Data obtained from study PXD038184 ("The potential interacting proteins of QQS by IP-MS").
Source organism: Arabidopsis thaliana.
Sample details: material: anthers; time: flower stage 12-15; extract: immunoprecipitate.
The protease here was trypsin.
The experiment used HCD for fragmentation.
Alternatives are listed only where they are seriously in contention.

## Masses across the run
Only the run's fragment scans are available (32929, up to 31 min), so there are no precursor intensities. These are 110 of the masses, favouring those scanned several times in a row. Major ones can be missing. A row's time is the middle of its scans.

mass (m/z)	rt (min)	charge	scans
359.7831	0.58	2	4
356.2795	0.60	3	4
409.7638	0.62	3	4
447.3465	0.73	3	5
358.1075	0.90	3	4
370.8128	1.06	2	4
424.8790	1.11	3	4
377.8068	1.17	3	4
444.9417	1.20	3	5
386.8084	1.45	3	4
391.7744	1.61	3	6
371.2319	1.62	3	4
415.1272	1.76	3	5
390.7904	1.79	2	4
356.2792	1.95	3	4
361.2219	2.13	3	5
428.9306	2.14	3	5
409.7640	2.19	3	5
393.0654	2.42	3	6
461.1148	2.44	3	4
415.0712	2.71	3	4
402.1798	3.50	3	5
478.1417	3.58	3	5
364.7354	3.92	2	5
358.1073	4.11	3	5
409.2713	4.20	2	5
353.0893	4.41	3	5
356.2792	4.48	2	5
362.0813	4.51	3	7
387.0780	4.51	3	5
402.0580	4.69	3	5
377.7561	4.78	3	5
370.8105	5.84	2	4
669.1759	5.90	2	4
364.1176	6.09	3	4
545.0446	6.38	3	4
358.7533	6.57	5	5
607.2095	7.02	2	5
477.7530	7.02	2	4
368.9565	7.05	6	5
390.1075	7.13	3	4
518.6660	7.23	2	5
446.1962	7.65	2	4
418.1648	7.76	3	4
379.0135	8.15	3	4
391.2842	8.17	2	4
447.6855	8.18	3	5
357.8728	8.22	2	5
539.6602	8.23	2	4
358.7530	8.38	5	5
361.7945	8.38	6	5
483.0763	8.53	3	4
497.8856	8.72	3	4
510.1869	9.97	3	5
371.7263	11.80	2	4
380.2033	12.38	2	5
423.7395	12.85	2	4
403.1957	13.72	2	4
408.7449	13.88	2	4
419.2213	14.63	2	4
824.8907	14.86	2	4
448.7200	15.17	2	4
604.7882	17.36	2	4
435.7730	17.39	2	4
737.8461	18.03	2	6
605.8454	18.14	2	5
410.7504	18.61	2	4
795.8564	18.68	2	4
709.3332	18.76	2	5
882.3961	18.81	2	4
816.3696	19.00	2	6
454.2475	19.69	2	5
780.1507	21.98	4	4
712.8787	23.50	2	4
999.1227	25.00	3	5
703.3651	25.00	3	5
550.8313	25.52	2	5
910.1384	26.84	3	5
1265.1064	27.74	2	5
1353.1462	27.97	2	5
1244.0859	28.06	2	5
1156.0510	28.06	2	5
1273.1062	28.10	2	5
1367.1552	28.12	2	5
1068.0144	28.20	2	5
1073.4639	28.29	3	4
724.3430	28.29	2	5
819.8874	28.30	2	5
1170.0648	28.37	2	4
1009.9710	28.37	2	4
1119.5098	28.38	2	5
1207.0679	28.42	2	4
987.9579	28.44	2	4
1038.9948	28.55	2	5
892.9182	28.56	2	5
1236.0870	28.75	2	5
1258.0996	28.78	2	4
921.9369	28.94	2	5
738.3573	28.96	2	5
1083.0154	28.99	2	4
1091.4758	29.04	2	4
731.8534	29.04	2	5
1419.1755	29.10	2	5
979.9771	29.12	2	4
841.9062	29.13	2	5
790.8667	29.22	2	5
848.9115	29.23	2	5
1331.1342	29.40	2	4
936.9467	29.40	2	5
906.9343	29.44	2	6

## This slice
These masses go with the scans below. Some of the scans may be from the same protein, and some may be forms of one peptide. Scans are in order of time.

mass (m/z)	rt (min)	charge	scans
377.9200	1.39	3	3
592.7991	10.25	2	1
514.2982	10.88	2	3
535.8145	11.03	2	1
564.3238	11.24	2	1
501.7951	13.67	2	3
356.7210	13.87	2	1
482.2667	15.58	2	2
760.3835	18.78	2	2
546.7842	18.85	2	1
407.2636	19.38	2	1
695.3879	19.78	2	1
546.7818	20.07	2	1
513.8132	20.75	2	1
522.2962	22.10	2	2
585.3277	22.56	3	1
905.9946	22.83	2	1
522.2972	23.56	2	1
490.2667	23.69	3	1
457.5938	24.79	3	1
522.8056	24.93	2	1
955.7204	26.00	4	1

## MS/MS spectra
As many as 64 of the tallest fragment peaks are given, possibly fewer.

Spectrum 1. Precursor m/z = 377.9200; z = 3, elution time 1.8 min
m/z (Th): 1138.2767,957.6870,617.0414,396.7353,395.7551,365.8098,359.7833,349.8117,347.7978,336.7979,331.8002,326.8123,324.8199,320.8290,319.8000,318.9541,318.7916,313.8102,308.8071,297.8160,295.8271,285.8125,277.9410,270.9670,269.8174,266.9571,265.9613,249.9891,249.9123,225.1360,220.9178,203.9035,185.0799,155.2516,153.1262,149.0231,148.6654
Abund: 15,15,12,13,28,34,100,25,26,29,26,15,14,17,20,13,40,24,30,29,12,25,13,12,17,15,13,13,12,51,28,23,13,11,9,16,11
Fragment matches: none made
Putative peptide: unknown

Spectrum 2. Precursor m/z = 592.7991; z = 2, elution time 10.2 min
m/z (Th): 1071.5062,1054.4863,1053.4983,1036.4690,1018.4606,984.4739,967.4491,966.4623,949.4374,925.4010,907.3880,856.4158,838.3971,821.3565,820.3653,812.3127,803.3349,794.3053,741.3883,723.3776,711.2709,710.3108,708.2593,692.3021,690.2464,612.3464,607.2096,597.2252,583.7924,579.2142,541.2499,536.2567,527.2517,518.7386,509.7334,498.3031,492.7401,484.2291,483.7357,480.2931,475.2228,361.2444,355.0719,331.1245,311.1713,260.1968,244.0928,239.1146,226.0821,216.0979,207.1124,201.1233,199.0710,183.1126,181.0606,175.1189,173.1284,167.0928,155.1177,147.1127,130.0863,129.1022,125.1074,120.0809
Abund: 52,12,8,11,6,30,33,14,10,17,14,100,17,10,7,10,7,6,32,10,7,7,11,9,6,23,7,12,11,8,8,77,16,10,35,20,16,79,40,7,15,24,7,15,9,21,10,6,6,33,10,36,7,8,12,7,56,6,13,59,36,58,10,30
Fragment matches: 129.10: y1-H2O, 130.09: y1-NH3, 147.11: y1, 173.13: a2, 183.11: b2-H2O, 201.12: b2, 216.10: int. SQ, 239.11: int. HT, 244.09: int. QD, 260.20: y2, 311.17: b3-H2O, 331.12: int. SQD, 361.24: y3, 480.29: y4-H2O, 483.74: y8-H2O++, 484.23: y8-NH3++, 492.74: y8++, 498.30: y4, 527.25: y9-H2O++, 536.26: y9++, 583.79: prec-H2O++, 612.35: y5, 723.38: y6-H2O, 741.39: y6, 838.40: y7-H2O, 856.42: y7, 907.39: b8-H2O, 925.40: b8, 966.46: y8-H2O, 967.45: y8-NH3, 984.47: y8, 1053.50: y9-H2O, 1054.49: y9-NH3, 1071.51: y9
Putative peptide: LSQDENHTIK
Confidence: near certain
Close rivals: none found
Source protein: Serine--glyoxylate aminotransferase (AGT1, Q56YA5)

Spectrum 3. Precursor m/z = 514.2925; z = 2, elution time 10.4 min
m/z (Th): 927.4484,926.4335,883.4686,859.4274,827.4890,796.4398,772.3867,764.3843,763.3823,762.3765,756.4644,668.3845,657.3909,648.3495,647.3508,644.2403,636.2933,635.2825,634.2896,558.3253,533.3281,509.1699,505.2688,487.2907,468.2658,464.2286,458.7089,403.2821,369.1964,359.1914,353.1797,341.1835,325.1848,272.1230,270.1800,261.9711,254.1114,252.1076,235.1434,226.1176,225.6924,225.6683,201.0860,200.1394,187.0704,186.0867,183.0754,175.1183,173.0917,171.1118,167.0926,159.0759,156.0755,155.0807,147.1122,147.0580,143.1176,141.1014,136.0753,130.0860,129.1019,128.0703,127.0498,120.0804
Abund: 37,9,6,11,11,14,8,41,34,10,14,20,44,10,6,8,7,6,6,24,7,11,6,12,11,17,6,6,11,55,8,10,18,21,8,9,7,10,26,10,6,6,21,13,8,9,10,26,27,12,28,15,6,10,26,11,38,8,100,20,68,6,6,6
Fragment matches: 129.10: y1-H2O, 130.09: y1-NH3, 147.11: y1, 173.09: a2, 183.08: b2-H2O, 201.09: b2, 254.11: b3-H2O, 270.18: int. AVV, 272.12: b3, 341.18: y3-H2O, 353.18: b4-H2O, 359.19: y3, 487.29: y4, 558.33: y5, 657.39: y6, 756.46: y7, 827.49: y8
Putative peptide: EAAVVAKPDK
Confidence: near certain
Close rivals: none found
Source protein: Probable acyl-activating enzyme 9 (AEE9, Q9LPK6) (or a close relative)

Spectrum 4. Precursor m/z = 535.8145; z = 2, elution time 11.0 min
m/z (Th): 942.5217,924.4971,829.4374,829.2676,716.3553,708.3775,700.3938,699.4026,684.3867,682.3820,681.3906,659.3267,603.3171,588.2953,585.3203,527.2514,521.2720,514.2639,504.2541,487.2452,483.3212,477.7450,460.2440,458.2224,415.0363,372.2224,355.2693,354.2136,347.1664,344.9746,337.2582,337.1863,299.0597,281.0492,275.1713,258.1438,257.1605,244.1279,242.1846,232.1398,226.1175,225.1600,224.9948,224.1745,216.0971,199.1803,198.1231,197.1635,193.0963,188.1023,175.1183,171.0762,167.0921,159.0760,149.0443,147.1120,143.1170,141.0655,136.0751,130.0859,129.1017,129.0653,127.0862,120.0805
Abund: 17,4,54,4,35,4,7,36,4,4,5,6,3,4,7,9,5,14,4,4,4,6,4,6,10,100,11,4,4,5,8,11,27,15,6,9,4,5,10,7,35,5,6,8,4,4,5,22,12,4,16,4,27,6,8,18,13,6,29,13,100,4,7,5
Fragment matches: 129.07: int. GA, 129.10: y1-H2O, 130.09: y1-NH3, 147.11: y1, 198.12: int. PQ-CO, 224.17: b2-H2O, 225.16: b2-NH3, 226.12: int. PQ, 242.18: b2, 257.16: y2-H2O, 258.14: y2-NH3, 275.17: y2, 337.26: b3-H2O, 354.21: y3-H2O, 355.27: b3, 372.22: y3, 483.32: b5, 487.25: y4, 588.30: y5, 659.33: y6, 681.39: b7-H2O, 682.38: b7-NH3, 699.40: b7, 716.36: y7, 829.44: y8, 924.50: b9, 942.52: y9
Putative peptide: KLIGATDPQK
Confidence: near certain
Close rivals: none found
Source protein: Nucleoside diphosphate kinase III, chloroplastic/mitochondrial (NDPK3, O49203) (or a close relative)

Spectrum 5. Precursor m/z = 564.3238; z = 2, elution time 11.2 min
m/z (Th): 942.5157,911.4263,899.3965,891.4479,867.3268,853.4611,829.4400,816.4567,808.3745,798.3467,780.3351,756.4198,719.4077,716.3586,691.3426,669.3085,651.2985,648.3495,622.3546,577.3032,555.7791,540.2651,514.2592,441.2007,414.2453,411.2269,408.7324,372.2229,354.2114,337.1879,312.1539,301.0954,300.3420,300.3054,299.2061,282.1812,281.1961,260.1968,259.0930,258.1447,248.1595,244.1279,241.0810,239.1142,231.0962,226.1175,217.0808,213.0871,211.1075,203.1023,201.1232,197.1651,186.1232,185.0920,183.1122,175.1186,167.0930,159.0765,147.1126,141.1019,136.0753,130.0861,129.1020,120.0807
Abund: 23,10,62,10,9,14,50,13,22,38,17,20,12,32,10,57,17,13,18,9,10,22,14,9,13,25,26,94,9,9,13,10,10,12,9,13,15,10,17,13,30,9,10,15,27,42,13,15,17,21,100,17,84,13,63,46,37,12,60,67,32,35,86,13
Relative to scan 4, the neutral mass is about 57.02 Da heavier. Recurring here: that scan's y1, y3, y7, y8 and y9. Shifted by that mass: that scan's b2 to 299.21, b7 to 756.42.
Fragment matches: 129.10: y1-H2O, 130.09: y1-NH3, 147.11: y1, 186.12: b1, 258.14: y2-NH3, 281.20: b2-H2O, 282.18: b2-NH3, 299.21: b2, 354.21: y3-H2O, 372.22: y3, 716.36: y7, 756.42: b7, 829.44: y8, 942.52: y9
Putative peptide: (cam)-KLIGATDPQK
Confidence: likely
Close rivals: K(cam)LIGATDPQK - long shot
The fragments leave the site open.
Source protein: Nucleoside diphosphate kinase III, chloroplastic/mitochondrial (NDPK3, O49203) (or a close relative)

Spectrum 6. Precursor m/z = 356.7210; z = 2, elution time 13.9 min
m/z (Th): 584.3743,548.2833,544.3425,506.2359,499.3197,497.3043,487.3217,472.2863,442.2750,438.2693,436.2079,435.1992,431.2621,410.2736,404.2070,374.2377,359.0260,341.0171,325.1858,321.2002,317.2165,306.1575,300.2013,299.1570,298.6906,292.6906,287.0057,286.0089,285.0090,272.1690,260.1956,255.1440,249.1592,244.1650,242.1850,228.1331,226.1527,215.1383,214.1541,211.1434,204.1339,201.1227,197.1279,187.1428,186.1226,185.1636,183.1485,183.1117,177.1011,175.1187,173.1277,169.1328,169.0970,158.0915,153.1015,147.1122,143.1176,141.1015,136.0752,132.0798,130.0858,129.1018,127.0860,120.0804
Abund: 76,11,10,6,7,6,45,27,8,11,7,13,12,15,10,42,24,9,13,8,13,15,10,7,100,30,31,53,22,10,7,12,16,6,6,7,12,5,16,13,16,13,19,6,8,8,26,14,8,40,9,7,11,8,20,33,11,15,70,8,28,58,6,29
Fragment matches: 129.10: y1-H2O, 130.09: y1-NH3, 147.11: y1, 228.13: int. LGG, 242.19: y2-H2O, 244.17: y5++, 260.20: y2, 292.69: y6++, 317.22: y3, 325.19: int. PLGG, 374.24: y4, 438.27: int. PLGGL, 487.32: y5, 584.37: y6
Putative peptide: (cam)-APLGGLK
Confidence: very likely
Close rivals: none found
Source protein: Large ribosomal subunit protein uL30y (RPL7B, P60040) (or a close relative)

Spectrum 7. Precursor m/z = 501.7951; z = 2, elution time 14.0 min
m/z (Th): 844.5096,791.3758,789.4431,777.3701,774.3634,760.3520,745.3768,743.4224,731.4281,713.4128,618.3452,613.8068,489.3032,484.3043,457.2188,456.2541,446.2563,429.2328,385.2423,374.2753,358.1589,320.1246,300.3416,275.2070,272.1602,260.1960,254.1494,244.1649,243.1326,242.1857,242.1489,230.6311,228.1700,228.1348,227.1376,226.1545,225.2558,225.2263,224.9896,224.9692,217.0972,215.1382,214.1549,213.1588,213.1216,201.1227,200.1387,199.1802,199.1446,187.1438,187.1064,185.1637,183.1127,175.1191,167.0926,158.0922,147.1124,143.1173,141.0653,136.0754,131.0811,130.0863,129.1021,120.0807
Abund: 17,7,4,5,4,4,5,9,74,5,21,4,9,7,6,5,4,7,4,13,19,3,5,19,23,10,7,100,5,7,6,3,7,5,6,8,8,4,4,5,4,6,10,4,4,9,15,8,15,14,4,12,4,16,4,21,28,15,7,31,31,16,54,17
Fragment matches: 129.10: y1-H2O, 130.09: y1-NH3, 131.08: a1, 147.11: y1, 215.14: int. LE-CO, 228.17: int. VK, 243.13: int. LE, 244.16: a2, 254.15: b2-H2O, 272.16: b2, 275.21: y2, 358.16: int. LED, 374.28: y3, 385.24: b3, 489.30: y4, 618.35: y5, 713.41: y6-H2O, 731.43: y6, 844.51: y7
Putative peptide: (cam)-TLLEDVKK
Confidence: very likely
Close rivals: none found
Source protein: Serine--glyoxylate aminotransferase (AGT1, Q56YA5)

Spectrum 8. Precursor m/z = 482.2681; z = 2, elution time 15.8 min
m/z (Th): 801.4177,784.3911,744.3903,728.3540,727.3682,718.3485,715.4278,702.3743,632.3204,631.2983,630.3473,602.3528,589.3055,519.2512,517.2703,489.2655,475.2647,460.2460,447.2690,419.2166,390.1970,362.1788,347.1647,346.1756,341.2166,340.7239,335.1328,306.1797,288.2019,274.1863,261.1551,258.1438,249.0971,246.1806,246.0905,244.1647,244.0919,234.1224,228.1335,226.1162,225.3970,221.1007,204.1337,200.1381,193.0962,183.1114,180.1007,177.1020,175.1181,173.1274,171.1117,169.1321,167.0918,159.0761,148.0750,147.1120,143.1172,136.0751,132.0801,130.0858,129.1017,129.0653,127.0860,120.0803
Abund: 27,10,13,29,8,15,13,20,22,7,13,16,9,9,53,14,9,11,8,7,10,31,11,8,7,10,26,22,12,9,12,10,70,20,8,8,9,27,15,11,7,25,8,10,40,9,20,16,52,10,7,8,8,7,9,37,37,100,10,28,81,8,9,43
Fragment matches: 129.10: y1-H2O, 130.09: y1-NH3, 147.11: y1, 221.10: a2, 246.18: y2, 249.10: b2, 341.22: int. LIN, 362.18: b3, 447.27: a4, 475.26: b4, 489.27: y4, 589.31: b5, 602.35: y5, 715.43: y6, 718.35: b6
Putative peptide: (pyro)-QHLINEVK
Confidence: toss-up
Close rivals: (pyro)-QHLLNEVK - toss-up
The sequence fits with Ile and with Leu.
Source protein: T-complex protein 1 subunit zeta 1 (CCT6A, Q9M888) (or a close relative)

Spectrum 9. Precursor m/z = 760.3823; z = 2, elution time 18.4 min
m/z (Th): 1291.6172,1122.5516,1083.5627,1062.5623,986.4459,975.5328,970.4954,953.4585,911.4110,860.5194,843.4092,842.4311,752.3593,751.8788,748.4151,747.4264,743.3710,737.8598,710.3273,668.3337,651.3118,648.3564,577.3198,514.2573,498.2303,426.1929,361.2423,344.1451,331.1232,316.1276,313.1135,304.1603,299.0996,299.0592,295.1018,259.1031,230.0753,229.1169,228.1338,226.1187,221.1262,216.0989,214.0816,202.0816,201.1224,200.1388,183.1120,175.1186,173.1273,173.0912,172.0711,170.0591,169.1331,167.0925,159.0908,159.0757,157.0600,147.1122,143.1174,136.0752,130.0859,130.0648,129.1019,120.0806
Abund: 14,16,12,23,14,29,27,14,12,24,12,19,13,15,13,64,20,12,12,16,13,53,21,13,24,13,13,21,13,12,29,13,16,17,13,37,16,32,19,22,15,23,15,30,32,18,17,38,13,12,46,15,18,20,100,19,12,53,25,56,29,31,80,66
Fragment matches: 129.10: y1-H2O, 130.09: y1-NH3, 147.11: y1, 201.12: a2, 229.12: b2, 344.15: b3, 361.24: y3, 577.32: y5, 648.36: y6, 747.43: y7, 860.52: y8, 975.53: y9, 1062.56: y10, 1291.62: y12
Putative peptide: LDDNSDIVATDTIK
Confidence: very likely
Close rivals: none found
Source protein: Uricase (At2g26230, O04420)

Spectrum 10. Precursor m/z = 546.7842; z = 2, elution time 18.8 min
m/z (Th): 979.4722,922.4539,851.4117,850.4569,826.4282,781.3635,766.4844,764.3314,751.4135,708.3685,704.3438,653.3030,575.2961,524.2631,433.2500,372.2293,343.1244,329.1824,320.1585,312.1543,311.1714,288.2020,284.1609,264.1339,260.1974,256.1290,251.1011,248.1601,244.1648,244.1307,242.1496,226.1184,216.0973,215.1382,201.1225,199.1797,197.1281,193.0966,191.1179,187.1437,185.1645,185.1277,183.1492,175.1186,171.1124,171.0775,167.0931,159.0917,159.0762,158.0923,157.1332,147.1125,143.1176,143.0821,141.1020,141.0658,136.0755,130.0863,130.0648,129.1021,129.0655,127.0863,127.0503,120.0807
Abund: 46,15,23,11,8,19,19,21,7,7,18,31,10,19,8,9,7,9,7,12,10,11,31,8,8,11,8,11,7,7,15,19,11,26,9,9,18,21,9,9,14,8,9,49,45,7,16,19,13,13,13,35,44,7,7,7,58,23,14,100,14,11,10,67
Fragment matches: 120.08: immonium F, 129.10: y1-H2O, 130.09: y1-NH3, 143.12: a2, 147.11: y1, 171.11: b2, 242.15: b3, 260.20: y2, 575.30: y4, 704.34: y5, 851.41: y6, 922.45: y7, 979.47: y8
Putative peptide: IGAFEE(cam)ELK
Confidence: long shot
Close rivals: IGAFEEE(cam)LK - long shot
The fragments leave the site open.
Source protein: Phenylalanine ammonia-lyase 1 (PAL1, P35510) (or a close relative), if the peptide is right

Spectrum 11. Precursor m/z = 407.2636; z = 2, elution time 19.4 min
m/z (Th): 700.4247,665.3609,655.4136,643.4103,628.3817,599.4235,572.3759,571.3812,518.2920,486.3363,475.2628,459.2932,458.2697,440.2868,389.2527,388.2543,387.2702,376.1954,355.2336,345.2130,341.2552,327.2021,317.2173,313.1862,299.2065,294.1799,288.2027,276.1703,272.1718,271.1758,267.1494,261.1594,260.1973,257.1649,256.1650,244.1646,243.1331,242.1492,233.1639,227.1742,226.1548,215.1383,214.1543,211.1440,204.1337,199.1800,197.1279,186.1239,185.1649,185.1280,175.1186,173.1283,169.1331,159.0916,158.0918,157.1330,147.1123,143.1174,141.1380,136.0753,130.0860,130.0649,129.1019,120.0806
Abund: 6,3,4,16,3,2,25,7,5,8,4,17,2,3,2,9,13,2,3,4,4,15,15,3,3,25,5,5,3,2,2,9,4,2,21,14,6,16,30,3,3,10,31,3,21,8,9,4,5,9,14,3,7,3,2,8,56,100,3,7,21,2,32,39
Fragment matches: 129.10: y1-H2O, 130.09: y1-NH3, 143.12: a1, 147.11: y1, 157.13: int. AI-CO, 185.13: int. AI, 186.12: y2-H2O, 204.13: y2, 214.15: a2, 242.15: b2, 256.17: int. AIA, 299.21: y3-H2O, 313.19: int. AAIG, 317.22: y3, 327.20: int. AIAA, 355.23: b3, 388.25: y4, 459.29: y5, 572.38: y6, 643.41: y7
Putative peptide: (cam)-LAIAAIGK
Confidence: likely
Close rivals: none found
Source protein: Phenylalanine ammonia-lyase 1 (PAL1, P35510) (or a close relative), if the peptide is right

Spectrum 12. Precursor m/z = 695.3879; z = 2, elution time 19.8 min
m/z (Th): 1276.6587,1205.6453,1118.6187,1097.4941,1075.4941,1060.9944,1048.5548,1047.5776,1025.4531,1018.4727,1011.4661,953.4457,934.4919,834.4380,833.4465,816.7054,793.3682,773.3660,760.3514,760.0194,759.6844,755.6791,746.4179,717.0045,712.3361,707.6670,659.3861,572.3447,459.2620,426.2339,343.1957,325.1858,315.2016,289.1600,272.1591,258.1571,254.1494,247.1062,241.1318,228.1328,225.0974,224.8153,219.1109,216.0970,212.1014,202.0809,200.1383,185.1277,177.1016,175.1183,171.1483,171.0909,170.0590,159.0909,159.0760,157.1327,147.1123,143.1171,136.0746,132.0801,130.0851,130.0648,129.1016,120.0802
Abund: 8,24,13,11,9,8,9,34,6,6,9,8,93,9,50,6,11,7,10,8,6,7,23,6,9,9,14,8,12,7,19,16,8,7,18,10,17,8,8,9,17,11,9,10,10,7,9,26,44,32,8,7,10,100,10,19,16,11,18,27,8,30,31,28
Fragment matches: 157.13: a2, 159.08: int. AS, 175.12: y1, 185.13: b2, 200.14: int. IN-CO, 228.13: int. IN, 254.15: b3-H2O, 272.16: b3, 289.16: y2, 315.20: a4, 325.19: b4-H2O, 343.20: b4, 459.26: y4, 572.34: y5, 659.39: y6, 746.42: y7, 833.45: y8, 934.49: y9, 1047.58: y10, 1118.62: y11, 1205.65: y12
Putative peptide: IASALTSSSLGINR
Confidence: near certain
Close rivals: none found
Source protein: Probable acyl-activating enzyme 9 (AEE9, Q9LPK6)

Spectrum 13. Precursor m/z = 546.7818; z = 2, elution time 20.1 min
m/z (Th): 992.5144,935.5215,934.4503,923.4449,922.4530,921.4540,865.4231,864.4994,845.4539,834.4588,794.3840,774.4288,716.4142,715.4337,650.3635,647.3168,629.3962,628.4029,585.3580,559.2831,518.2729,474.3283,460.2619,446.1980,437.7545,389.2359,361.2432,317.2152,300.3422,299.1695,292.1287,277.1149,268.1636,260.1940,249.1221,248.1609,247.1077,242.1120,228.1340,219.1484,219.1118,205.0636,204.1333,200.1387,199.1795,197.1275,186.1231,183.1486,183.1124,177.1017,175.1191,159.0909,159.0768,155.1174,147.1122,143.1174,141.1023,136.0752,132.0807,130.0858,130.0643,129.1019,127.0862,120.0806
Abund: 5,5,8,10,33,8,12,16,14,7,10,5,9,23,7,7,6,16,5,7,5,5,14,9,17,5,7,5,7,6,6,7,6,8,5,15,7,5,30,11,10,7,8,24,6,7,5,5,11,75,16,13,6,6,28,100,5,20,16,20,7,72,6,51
Fragment matches: 120.08: immonium F, 129.10: y1-H2O, 130.09: y1-NH3, 143.12: a1, 147.11: y1, 200.14: a2, 228.13: b2, 260.19: y2, 299.17: b3, 389.24: y3, 518.27: y4, 647.32: y5, 794.38: y6, 865.42: y7, 922.45: y8
Putative peptide: (cam)-IGAFEEELK
Confidence: very likely
Close rivals: none found
Source protein: Phenylalanine ammonia-lyase 1 (PAL1, P35510) (or a close relative)

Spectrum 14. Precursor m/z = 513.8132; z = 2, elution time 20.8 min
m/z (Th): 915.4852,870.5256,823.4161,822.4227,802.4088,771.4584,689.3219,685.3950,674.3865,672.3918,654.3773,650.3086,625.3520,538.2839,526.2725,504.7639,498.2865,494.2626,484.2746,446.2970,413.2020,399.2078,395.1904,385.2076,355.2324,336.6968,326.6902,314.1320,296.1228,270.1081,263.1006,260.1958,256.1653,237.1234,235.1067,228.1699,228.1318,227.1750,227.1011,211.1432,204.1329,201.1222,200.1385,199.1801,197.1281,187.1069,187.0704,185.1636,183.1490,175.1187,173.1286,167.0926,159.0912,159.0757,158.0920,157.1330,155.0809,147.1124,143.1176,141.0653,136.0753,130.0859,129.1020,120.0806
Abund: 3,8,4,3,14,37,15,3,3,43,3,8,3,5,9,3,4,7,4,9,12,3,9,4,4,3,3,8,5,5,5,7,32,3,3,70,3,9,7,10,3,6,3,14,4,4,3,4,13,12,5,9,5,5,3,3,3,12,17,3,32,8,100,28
Fragment matches: 129.10: a1, 130.09: y1-NH3, 147.11: y1, 187.11: int. SV, 197.13: int. VP, 227.10: int. PE, 228.17: a2, 256.17: b2, 260.20: y2, 296.12: int. PES-H2O, 314.13: int. PES, 336.70: y6++, 355.23: b3, 413.20: int. VPES, 446.30: y4, 654.38: y6-H2O, 672.39: y6, 771.46: y7, 870.53: y8
Putative peptide: (cam)-VVVPESVLK
Confidence: very likely
Close rivals: none found
Source protein: Large ribosomal subunit protein uL30y (RPL7B, P60040) (or a close relative)

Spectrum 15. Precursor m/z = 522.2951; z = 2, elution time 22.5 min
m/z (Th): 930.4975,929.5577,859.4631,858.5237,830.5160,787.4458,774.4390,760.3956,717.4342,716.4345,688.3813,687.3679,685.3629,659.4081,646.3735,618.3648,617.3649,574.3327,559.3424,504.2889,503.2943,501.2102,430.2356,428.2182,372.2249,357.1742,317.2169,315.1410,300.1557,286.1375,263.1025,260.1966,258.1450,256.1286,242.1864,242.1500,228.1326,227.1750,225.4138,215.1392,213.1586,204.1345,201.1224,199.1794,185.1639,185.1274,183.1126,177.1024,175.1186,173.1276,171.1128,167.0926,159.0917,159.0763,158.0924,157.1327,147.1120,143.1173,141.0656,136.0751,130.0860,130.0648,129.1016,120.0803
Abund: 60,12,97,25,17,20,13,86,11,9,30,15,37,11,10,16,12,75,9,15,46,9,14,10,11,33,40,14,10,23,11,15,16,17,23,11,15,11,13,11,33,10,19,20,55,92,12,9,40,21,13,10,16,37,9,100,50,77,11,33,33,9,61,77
Fragment matches: 129.10: y1-H2O, 130.09: y1-NH3, 143.12: int. AV-CO, 147.11: y1, 157.13: a2, 159.09: immonium W, 171.11: int. AV, 185.13: b2, 242.19: y2-H2O, 258.15: int. VE(cam)-CO, 260.20: y2, 286.14: int. VE(cam), 315.14: int. AWG, 317.22: y3, 357.17: int. AVE(cam), 430.24: y7++, 501.21: int. E(cam)AWG, 503.29: y4, 574.33: y5, 760.40: y6, 859.46: y7, 930.50: y8
Putative peptide: LAVE(cam)AWGLK
Confidence: very likely
Close rivals: none found
Source protein: Serine--glyoxylate aminotransferase (AGT1, Q56YA5)

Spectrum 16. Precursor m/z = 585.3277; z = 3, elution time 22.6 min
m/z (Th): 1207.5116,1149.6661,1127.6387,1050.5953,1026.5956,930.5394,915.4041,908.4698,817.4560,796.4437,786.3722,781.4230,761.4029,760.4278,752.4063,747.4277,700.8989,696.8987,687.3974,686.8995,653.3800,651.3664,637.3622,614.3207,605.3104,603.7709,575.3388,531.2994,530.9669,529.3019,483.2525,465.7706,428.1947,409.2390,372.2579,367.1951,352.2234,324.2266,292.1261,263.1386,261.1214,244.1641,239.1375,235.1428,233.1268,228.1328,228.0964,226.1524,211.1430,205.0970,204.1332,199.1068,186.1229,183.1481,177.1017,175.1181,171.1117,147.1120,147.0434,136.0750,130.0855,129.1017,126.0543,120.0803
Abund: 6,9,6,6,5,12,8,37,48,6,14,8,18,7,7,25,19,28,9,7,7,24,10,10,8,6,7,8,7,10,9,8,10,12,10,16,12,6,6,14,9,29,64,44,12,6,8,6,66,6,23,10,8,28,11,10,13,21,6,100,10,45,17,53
Fragment matches: 120.08: immonium F, 129.10: y1-H2O, 130.09: y1-NH3, 136.08: immonium Y, 147.11: y1, 186.12: y2-H2O, 204.13: y2, 233.13: a2, 261.12: b2, 367.20: y3, 530.97: y15+++, 531.30: y15+++ 13C, 575.34: y10++, 653.38: y12++, 696.90: y13++, 747.43: y14++, 781.42: y7, 817.46: b8, 1050.60: y9, 1127.64: b11, 1149.67: y10
Putative peptide: YPTSGVVLRPGFIYGK
Confidence: near certain
Close rivals: none found
Source protein: Uncharacterized protein At1g32220, chloroplastic (At1g32220, Q9FVR6)

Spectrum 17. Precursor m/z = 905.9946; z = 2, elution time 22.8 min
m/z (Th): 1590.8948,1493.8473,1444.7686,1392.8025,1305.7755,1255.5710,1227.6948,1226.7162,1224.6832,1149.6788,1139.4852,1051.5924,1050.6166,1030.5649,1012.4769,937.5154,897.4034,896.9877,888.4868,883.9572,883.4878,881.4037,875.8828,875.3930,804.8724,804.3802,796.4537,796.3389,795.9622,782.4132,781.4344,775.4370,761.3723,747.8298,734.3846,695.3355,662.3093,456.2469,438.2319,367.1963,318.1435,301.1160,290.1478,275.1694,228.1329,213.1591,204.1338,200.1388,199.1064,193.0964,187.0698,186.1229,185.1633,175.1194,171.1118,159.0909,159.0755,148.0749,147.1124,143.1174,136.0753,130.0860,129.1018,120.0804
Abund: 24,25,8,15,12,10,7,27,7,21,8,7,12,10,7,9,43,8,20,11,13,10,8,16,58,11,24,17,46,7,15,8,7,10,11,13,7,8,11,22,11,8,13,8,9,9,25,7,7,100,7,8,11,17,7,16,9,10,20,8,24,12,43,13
Against scan 16, the neutral mass is about 57.01 Da heavier. Recurring here: that scan's y1, y2, y3, y7, y9 and y10. Moved by the same mass: scan 16's b2 to 318.14.
Fragment matches: 120.08: immonium F, 129.10: y1-H2O, 130.09: y1-NH3, 136.08: immonium Y, 147.11: y1, 171.11: int. PT-CO, 185.16: int. VL-CO, 186.12: y2-H2O, 193.10: a1, 199.11: int. PT, 204.13: y2, 213.16: int. VL, 290.15: a2, 318.14: b2, 367.20: y3, 662.31: b6, 761.37: b7, 781.43: y7, 795.96: y15++, 896.99: prec-H2O++, 937.52: y8, 1030.56: b9, 1050.62: y9, 1149.68: y10, 1305.78: y12, 1392.80: y13, 1444.77: b13, 1493.85: y14, 1590.89: y15
Putative peptide: (cam)-YPTSGVVLRPGFIYGK
Confidence: very likely
Close rivals: none found
Source protein: Uncharacterized protein At1g32220, chloroplastic (At1g32220, Q9FVR6)

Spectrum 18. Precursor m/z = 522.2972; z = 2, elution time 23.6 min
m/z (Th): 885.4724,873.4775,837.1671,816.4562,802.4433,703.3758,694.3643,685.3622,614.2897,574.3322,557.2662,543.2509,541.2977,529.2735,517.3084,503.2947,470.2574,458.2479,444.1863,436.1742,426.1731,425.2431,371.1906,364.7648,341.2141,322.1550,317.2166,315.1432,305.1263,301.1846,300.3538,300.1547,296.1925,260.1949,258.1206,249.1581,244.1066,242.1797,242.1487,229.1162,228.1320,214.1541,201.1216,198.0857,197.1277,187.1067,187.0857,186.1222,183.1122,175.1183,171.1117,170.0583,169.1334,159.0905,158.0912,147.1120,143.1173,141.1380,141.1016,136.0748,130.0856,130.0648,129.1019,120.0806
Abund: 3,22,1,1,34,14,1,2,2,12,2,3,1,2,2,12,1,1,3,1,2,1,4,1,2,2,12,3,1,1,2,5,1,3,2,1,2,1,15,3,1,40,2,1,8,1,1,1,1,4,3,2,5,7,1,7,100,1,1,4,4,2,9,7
Same precursor as scan 15. A modification may sit on another residue here, which would move the fragments between the two sites. The peaks in common include scan 15's y1, y2, y3, y4 and y5.
Fragment matches: 129.10: y1-H2O, 130.09: y1-NH3, 143.12: a1, 147.11: y1, 159.09: immonium W, 171.11: b1, 201.12: int. VE-CO, 214.15: a2, 229.12: int. VE, 242.15: b2, 244.11: int. WG, 258.12: int. AW, 260.19: y2, 300.15: int. AVE, 315.14: int. AWG, 317.22: y3, 341.21: b3, 371.19: int. AVEA, 444.19: int. EAWG, 470.26: b4, 503.29: y4, 541.30: b5, 574.33: y5, 685.36: y6-H2O, 703.38: y6, 802.44: y7, 873.48: y8
Putative peptide: (cam)-LAVEAWGLK
Confidence: very likely
Close rivals: none found
Source protein: Serine--glyoxylate aminotransferase (AGT1, Q56YA5)

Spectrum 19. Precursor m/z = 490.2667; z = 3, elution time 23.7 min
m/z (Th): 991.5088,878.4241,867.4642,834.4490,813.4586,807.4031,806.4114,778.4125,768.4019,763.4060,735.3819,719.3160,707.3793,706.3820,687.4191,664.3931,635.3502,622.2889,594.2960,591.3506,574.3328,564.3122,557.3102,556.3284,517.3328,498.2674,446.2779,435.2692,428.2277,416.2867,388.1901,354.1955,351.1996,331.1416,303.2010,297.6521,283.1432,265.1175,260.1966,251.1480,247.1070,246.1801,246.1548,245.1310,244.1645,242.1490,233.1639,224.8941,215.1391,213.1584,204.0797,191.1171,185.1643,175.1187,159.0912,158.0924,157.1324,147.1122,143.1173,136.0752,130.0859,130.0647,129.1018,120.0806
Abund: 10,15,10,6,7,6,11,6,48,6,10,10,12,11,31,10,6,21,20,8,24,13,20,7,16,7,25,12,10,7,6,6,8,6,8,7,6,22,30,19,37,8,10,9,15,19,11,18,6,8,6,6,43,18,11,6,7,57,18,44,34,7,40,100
Fragment matches: 120.08: immonium F, 158.09: y1-NH3, 175.12: y1, 435.27: y3, 564.31: y4, 574.33: b5-NH3, 591.35: b5, 635.35: y5, 706.38: y6, 763.41: b7, 834.45: b8, 878.42: y8, 991.51: y9
Putative peptide: VQLHIGDAAEFLR
Confidence: near certain
Close rivals: none found
Source protein: Spermine synthase (SPMS, Q94BN2)

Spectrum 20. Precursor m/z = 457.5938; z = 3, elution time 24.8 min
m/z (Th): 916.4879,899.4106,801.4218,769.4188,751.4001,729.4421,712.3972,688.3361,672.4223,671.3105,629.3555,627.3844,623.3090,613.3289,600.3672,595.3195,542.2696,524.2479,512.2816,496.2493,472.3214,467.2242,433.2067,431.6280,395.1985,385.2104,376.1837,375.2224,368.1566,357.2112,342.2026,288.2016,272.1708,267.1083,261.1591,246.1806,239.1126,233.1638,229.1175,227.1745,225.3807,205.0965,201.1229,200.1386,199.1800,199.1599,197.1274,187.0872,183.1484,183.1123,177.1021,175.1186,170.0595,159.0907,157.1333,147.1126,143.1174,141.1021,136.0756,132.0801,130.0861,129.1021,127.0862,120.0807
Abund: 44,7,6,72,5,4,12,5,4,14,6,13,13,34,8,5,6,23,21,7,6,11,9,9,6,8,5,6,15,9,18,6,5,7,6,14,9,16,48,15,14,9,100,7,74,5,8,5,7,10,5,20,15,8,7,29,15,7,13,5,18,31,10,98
Fragment matches: 120.08: immonium F, 129.10: y1-H2O, 130.09: y1-NH3, 147.11: y1, 177.10: int. FG-CO, 183.11: int. VT-H2O, 199.18: a2, 201.12: int. VT, 205.10: int. FG, 227.17: b2, 229.12: int. LD, 233.16: int. LF-CO, 239.11: int. TH, 246.18: y2, 261.16: int. LF, 267.11: int. HE, 342.20: b3, 357.21: y3-H2O, 368.16: int. THE, 375.22: y3, 376.18: int. DLF, 385.21: y7++, 433.21: int. DLFG, 467.22: int. VTHE, 512.28: y4, 595.32: y5-H2O, 613.33: y5, 712.40: y6, 769.42: y7, 916.49: y8
Putative peptide: ILDLFGVTHEVK
Confidence: near certain
Close rivals: none found
Source protein: phosphoribosylaminoimidazole carboxylase (At2g37690, O80937)

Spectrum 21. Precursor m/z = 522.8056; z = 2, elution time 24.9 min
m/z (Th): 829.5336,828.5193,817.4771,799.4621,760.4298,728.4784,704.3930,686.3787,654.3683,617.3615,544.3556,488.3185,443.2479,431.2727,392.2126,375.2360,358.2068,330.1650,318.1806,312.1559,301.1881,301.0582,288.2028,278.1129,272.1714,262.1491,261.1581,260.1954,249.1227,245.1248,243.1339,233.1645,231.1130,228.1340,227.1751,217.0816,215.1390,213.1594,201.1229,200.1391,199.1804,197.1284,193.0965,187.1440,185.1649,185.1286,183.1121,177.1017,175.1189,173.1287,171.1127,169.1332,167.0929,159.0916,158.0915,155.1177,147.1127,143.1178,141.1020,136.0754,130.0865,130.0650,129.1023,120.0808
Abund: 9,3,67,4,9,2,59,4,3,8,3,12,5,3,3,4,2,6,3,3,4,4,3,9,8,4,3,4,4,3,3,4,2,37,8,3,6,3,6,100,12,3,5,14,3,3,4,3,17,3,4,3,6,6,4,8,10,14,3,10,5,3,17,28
Fragment matches: 158.09: y1-NH3, 173.13: int. IS-CO, 175.12: y1, 183.11: int. IS-H2O, 199.18: int. LI-CO, 200.14: a2, 201.12: int. IS, 215.14: int. EI-CO, 217.08: int. SE, 227.18: int. LI, 228.13: b2, 243.13: int. EI, 245.12: y2-NH3, 262.15: y2, 312.16: int. ISE-H2O, 330.17: int. ISE, 358.21: y3-NH3, 375.24: y3, 443.25: int. LISE, 488.32: y4, 617.36: y5, 686.38: y6-H2O, 704.39: y6, 799.46: y7-H2O, 817.48: y7
Putative peptide: (cam)-GLISEIISR
Confidence: likely
Close rivals: none found
Source protein: Nucleoside diphosphate kinase III, chloroplastic/mitochondrial (NDPK3, O49203), if the peptide is right

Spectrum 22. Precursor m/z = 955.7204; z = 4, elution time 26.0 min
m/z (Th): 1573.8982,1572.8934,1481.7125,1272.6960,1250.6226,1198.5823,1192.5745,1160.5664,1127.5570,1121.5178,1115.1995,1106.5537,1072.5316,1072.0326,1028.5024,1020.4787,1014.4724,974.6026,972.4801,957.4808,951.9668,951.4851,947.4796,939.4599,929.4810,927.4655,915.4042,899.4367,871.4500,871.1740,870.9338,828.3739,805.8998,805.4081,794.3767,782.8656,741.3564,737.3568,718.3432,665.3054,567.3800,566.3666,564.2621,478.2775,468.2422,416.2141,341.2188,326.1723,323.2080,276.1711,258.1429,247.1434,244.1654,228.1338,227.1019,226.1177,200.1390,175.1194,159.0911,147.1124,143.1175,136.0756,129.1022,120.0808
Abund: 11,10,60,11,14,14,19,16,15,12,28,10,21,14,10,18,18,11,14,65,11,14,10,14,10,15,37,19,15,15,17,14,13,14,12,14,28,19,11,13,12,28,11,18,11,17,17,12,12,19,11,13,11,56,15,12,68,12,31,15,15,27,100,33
Fragment matches: 120.08: immonium F, 129.10: y1-H2O, 136.08: immonium Y, 147.11: y1, 159.09: immonium W, 200.14: a2, 226.12: int. PQ, 227.10: int. PE, 228.13: b2, 258.14: y2-H2O, 276.17: int. FK, 323.21: b3-H2O, 341.22: b3, 416.21: int. TAKD, 468.24: int. PQEL, 478.28: b4, 564.26: y5, 665.31: y6, 718.34: b14++, 737.36: b7, 741.36: y13++, 782.87: b15++, 794.38: b8, 805.41: y14++, 828.37: y7, 915.40: y8, 939.46: b18++, 1014.47: y9, 1020.48: b10, 1072.03: y18++, 1072.53: y18++ 13C, 1121.52: b11, 1127.56: y10, 1160.57: y31+++, 1192.57: b12, 1250.62: y21++, 1481.71: y13
Putative peptide: NIIHGSDGPETAKDEISLWFKPQELVSYTSNSEK
Confidence: near certain
Close rivals: none found
Source protein: Nucleoside diphosphate kinase III, chloroplastic/mitochondrial (NDPK3, O49203)

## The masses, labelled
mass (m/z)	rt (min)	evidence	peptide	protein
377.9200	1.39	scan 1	unlabelled	-
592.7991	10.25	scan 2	LSQDENHTIK	AGT1
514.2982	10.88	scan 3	EAAVVAKPDK	AEE9 (or a close relative)
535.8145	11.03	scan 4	KLIGATDPQK	NDPK3 (or a close relative)
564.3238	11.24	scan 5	(cam)-KLIGATDPQK (site uncertain)	NDPK3 (or a close relative)
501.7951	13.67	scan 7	(cam)-TLLEDVKK	AGT1
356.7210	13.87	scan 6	(cam)-APLGGLK	RPL7B (or a close relative)
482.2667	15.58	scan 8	(pyro)-QHLINEVK (I or L uncertain)	CCT6A (or a close relative)
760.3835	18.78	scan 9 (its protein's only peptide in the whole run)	LDDNSDIVATDTIK	At2g26230 (rests on one peptide)
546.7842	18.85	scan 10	IGAFEE(cam)ELK (only a guess)	PAL1 (or a close relative), if the peptide is right
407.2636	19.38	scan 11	(cam)-LAIAAIGK (uncertain)	PAL1 (or a close relative), if the peptide is right
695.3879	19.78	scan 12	IASALTSSSLGINR	AEE9
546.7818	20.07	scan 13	(cam)-IGAFEEELK	PAL1 (or a close relative)
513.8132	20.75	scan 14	(cam)-VVVPESVLK	RPL7B (or a close relative)
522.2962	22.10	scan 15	LAVE(cam)AWGLK	AGT1
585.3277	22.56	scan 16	YPTSGVVLRPGFIYGK	At1g32220
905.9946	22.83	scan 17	(cam)-YPTSGVVLRPGFIYGK	At1g32220
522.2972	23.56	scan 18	(cam)-LAVEAWGLK	AGT1
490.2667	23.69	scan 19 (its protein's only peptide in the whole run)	VQLHIGDAAEFLR	SPMS (rests on one peptide)
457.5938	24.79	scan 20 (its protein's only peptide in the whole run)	ILDLFGVTHEVK	phosphoribosylaminoimidazole carboxylase (O80937) (rests on one peptide)
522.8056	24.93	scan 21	(cam)-GLISEIISR (uncertain)	NDPK3, if the peptide is right
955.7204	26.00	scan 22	NIIHGSDGPETAKDEISLWFKPQELVSYTSNSEK	NDPK3

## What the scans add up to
- Scans 2, 7, 15 and 18: 3 peptides of Serine--glyoxylate aminotransferase (AGT1, Q56YA5). These scans cover residues 46-53, 130-139 and 287-295 of its 401 residues.
- Scans 3 and 12: 2 peptides of Probable acyl-activating enzyme 9 (AEE9, Q9LPK6). These scans cover residues 53-66 and 470-479 of its 550 residues. 1 of the peptides could also come from a close relative.
- Scans 4, 5 and 22: 2 peptides of Nucleoside diphosphate kinase III, chloroplastic/mitochondrial (NDPK3, O49203). These scans cover residues 173-182 and 199-232 of its 238 residues. 1 of the peptides could also come from a close relative. Scan 21 may belong here too.
- Scans 6 and 14: 2 peptides of Large ribosomal subunit protein uL30y (RPL7B, P60040). These scans cover residues 6-14 and 209-215 of its 242 residues. Each could also come from a close relative.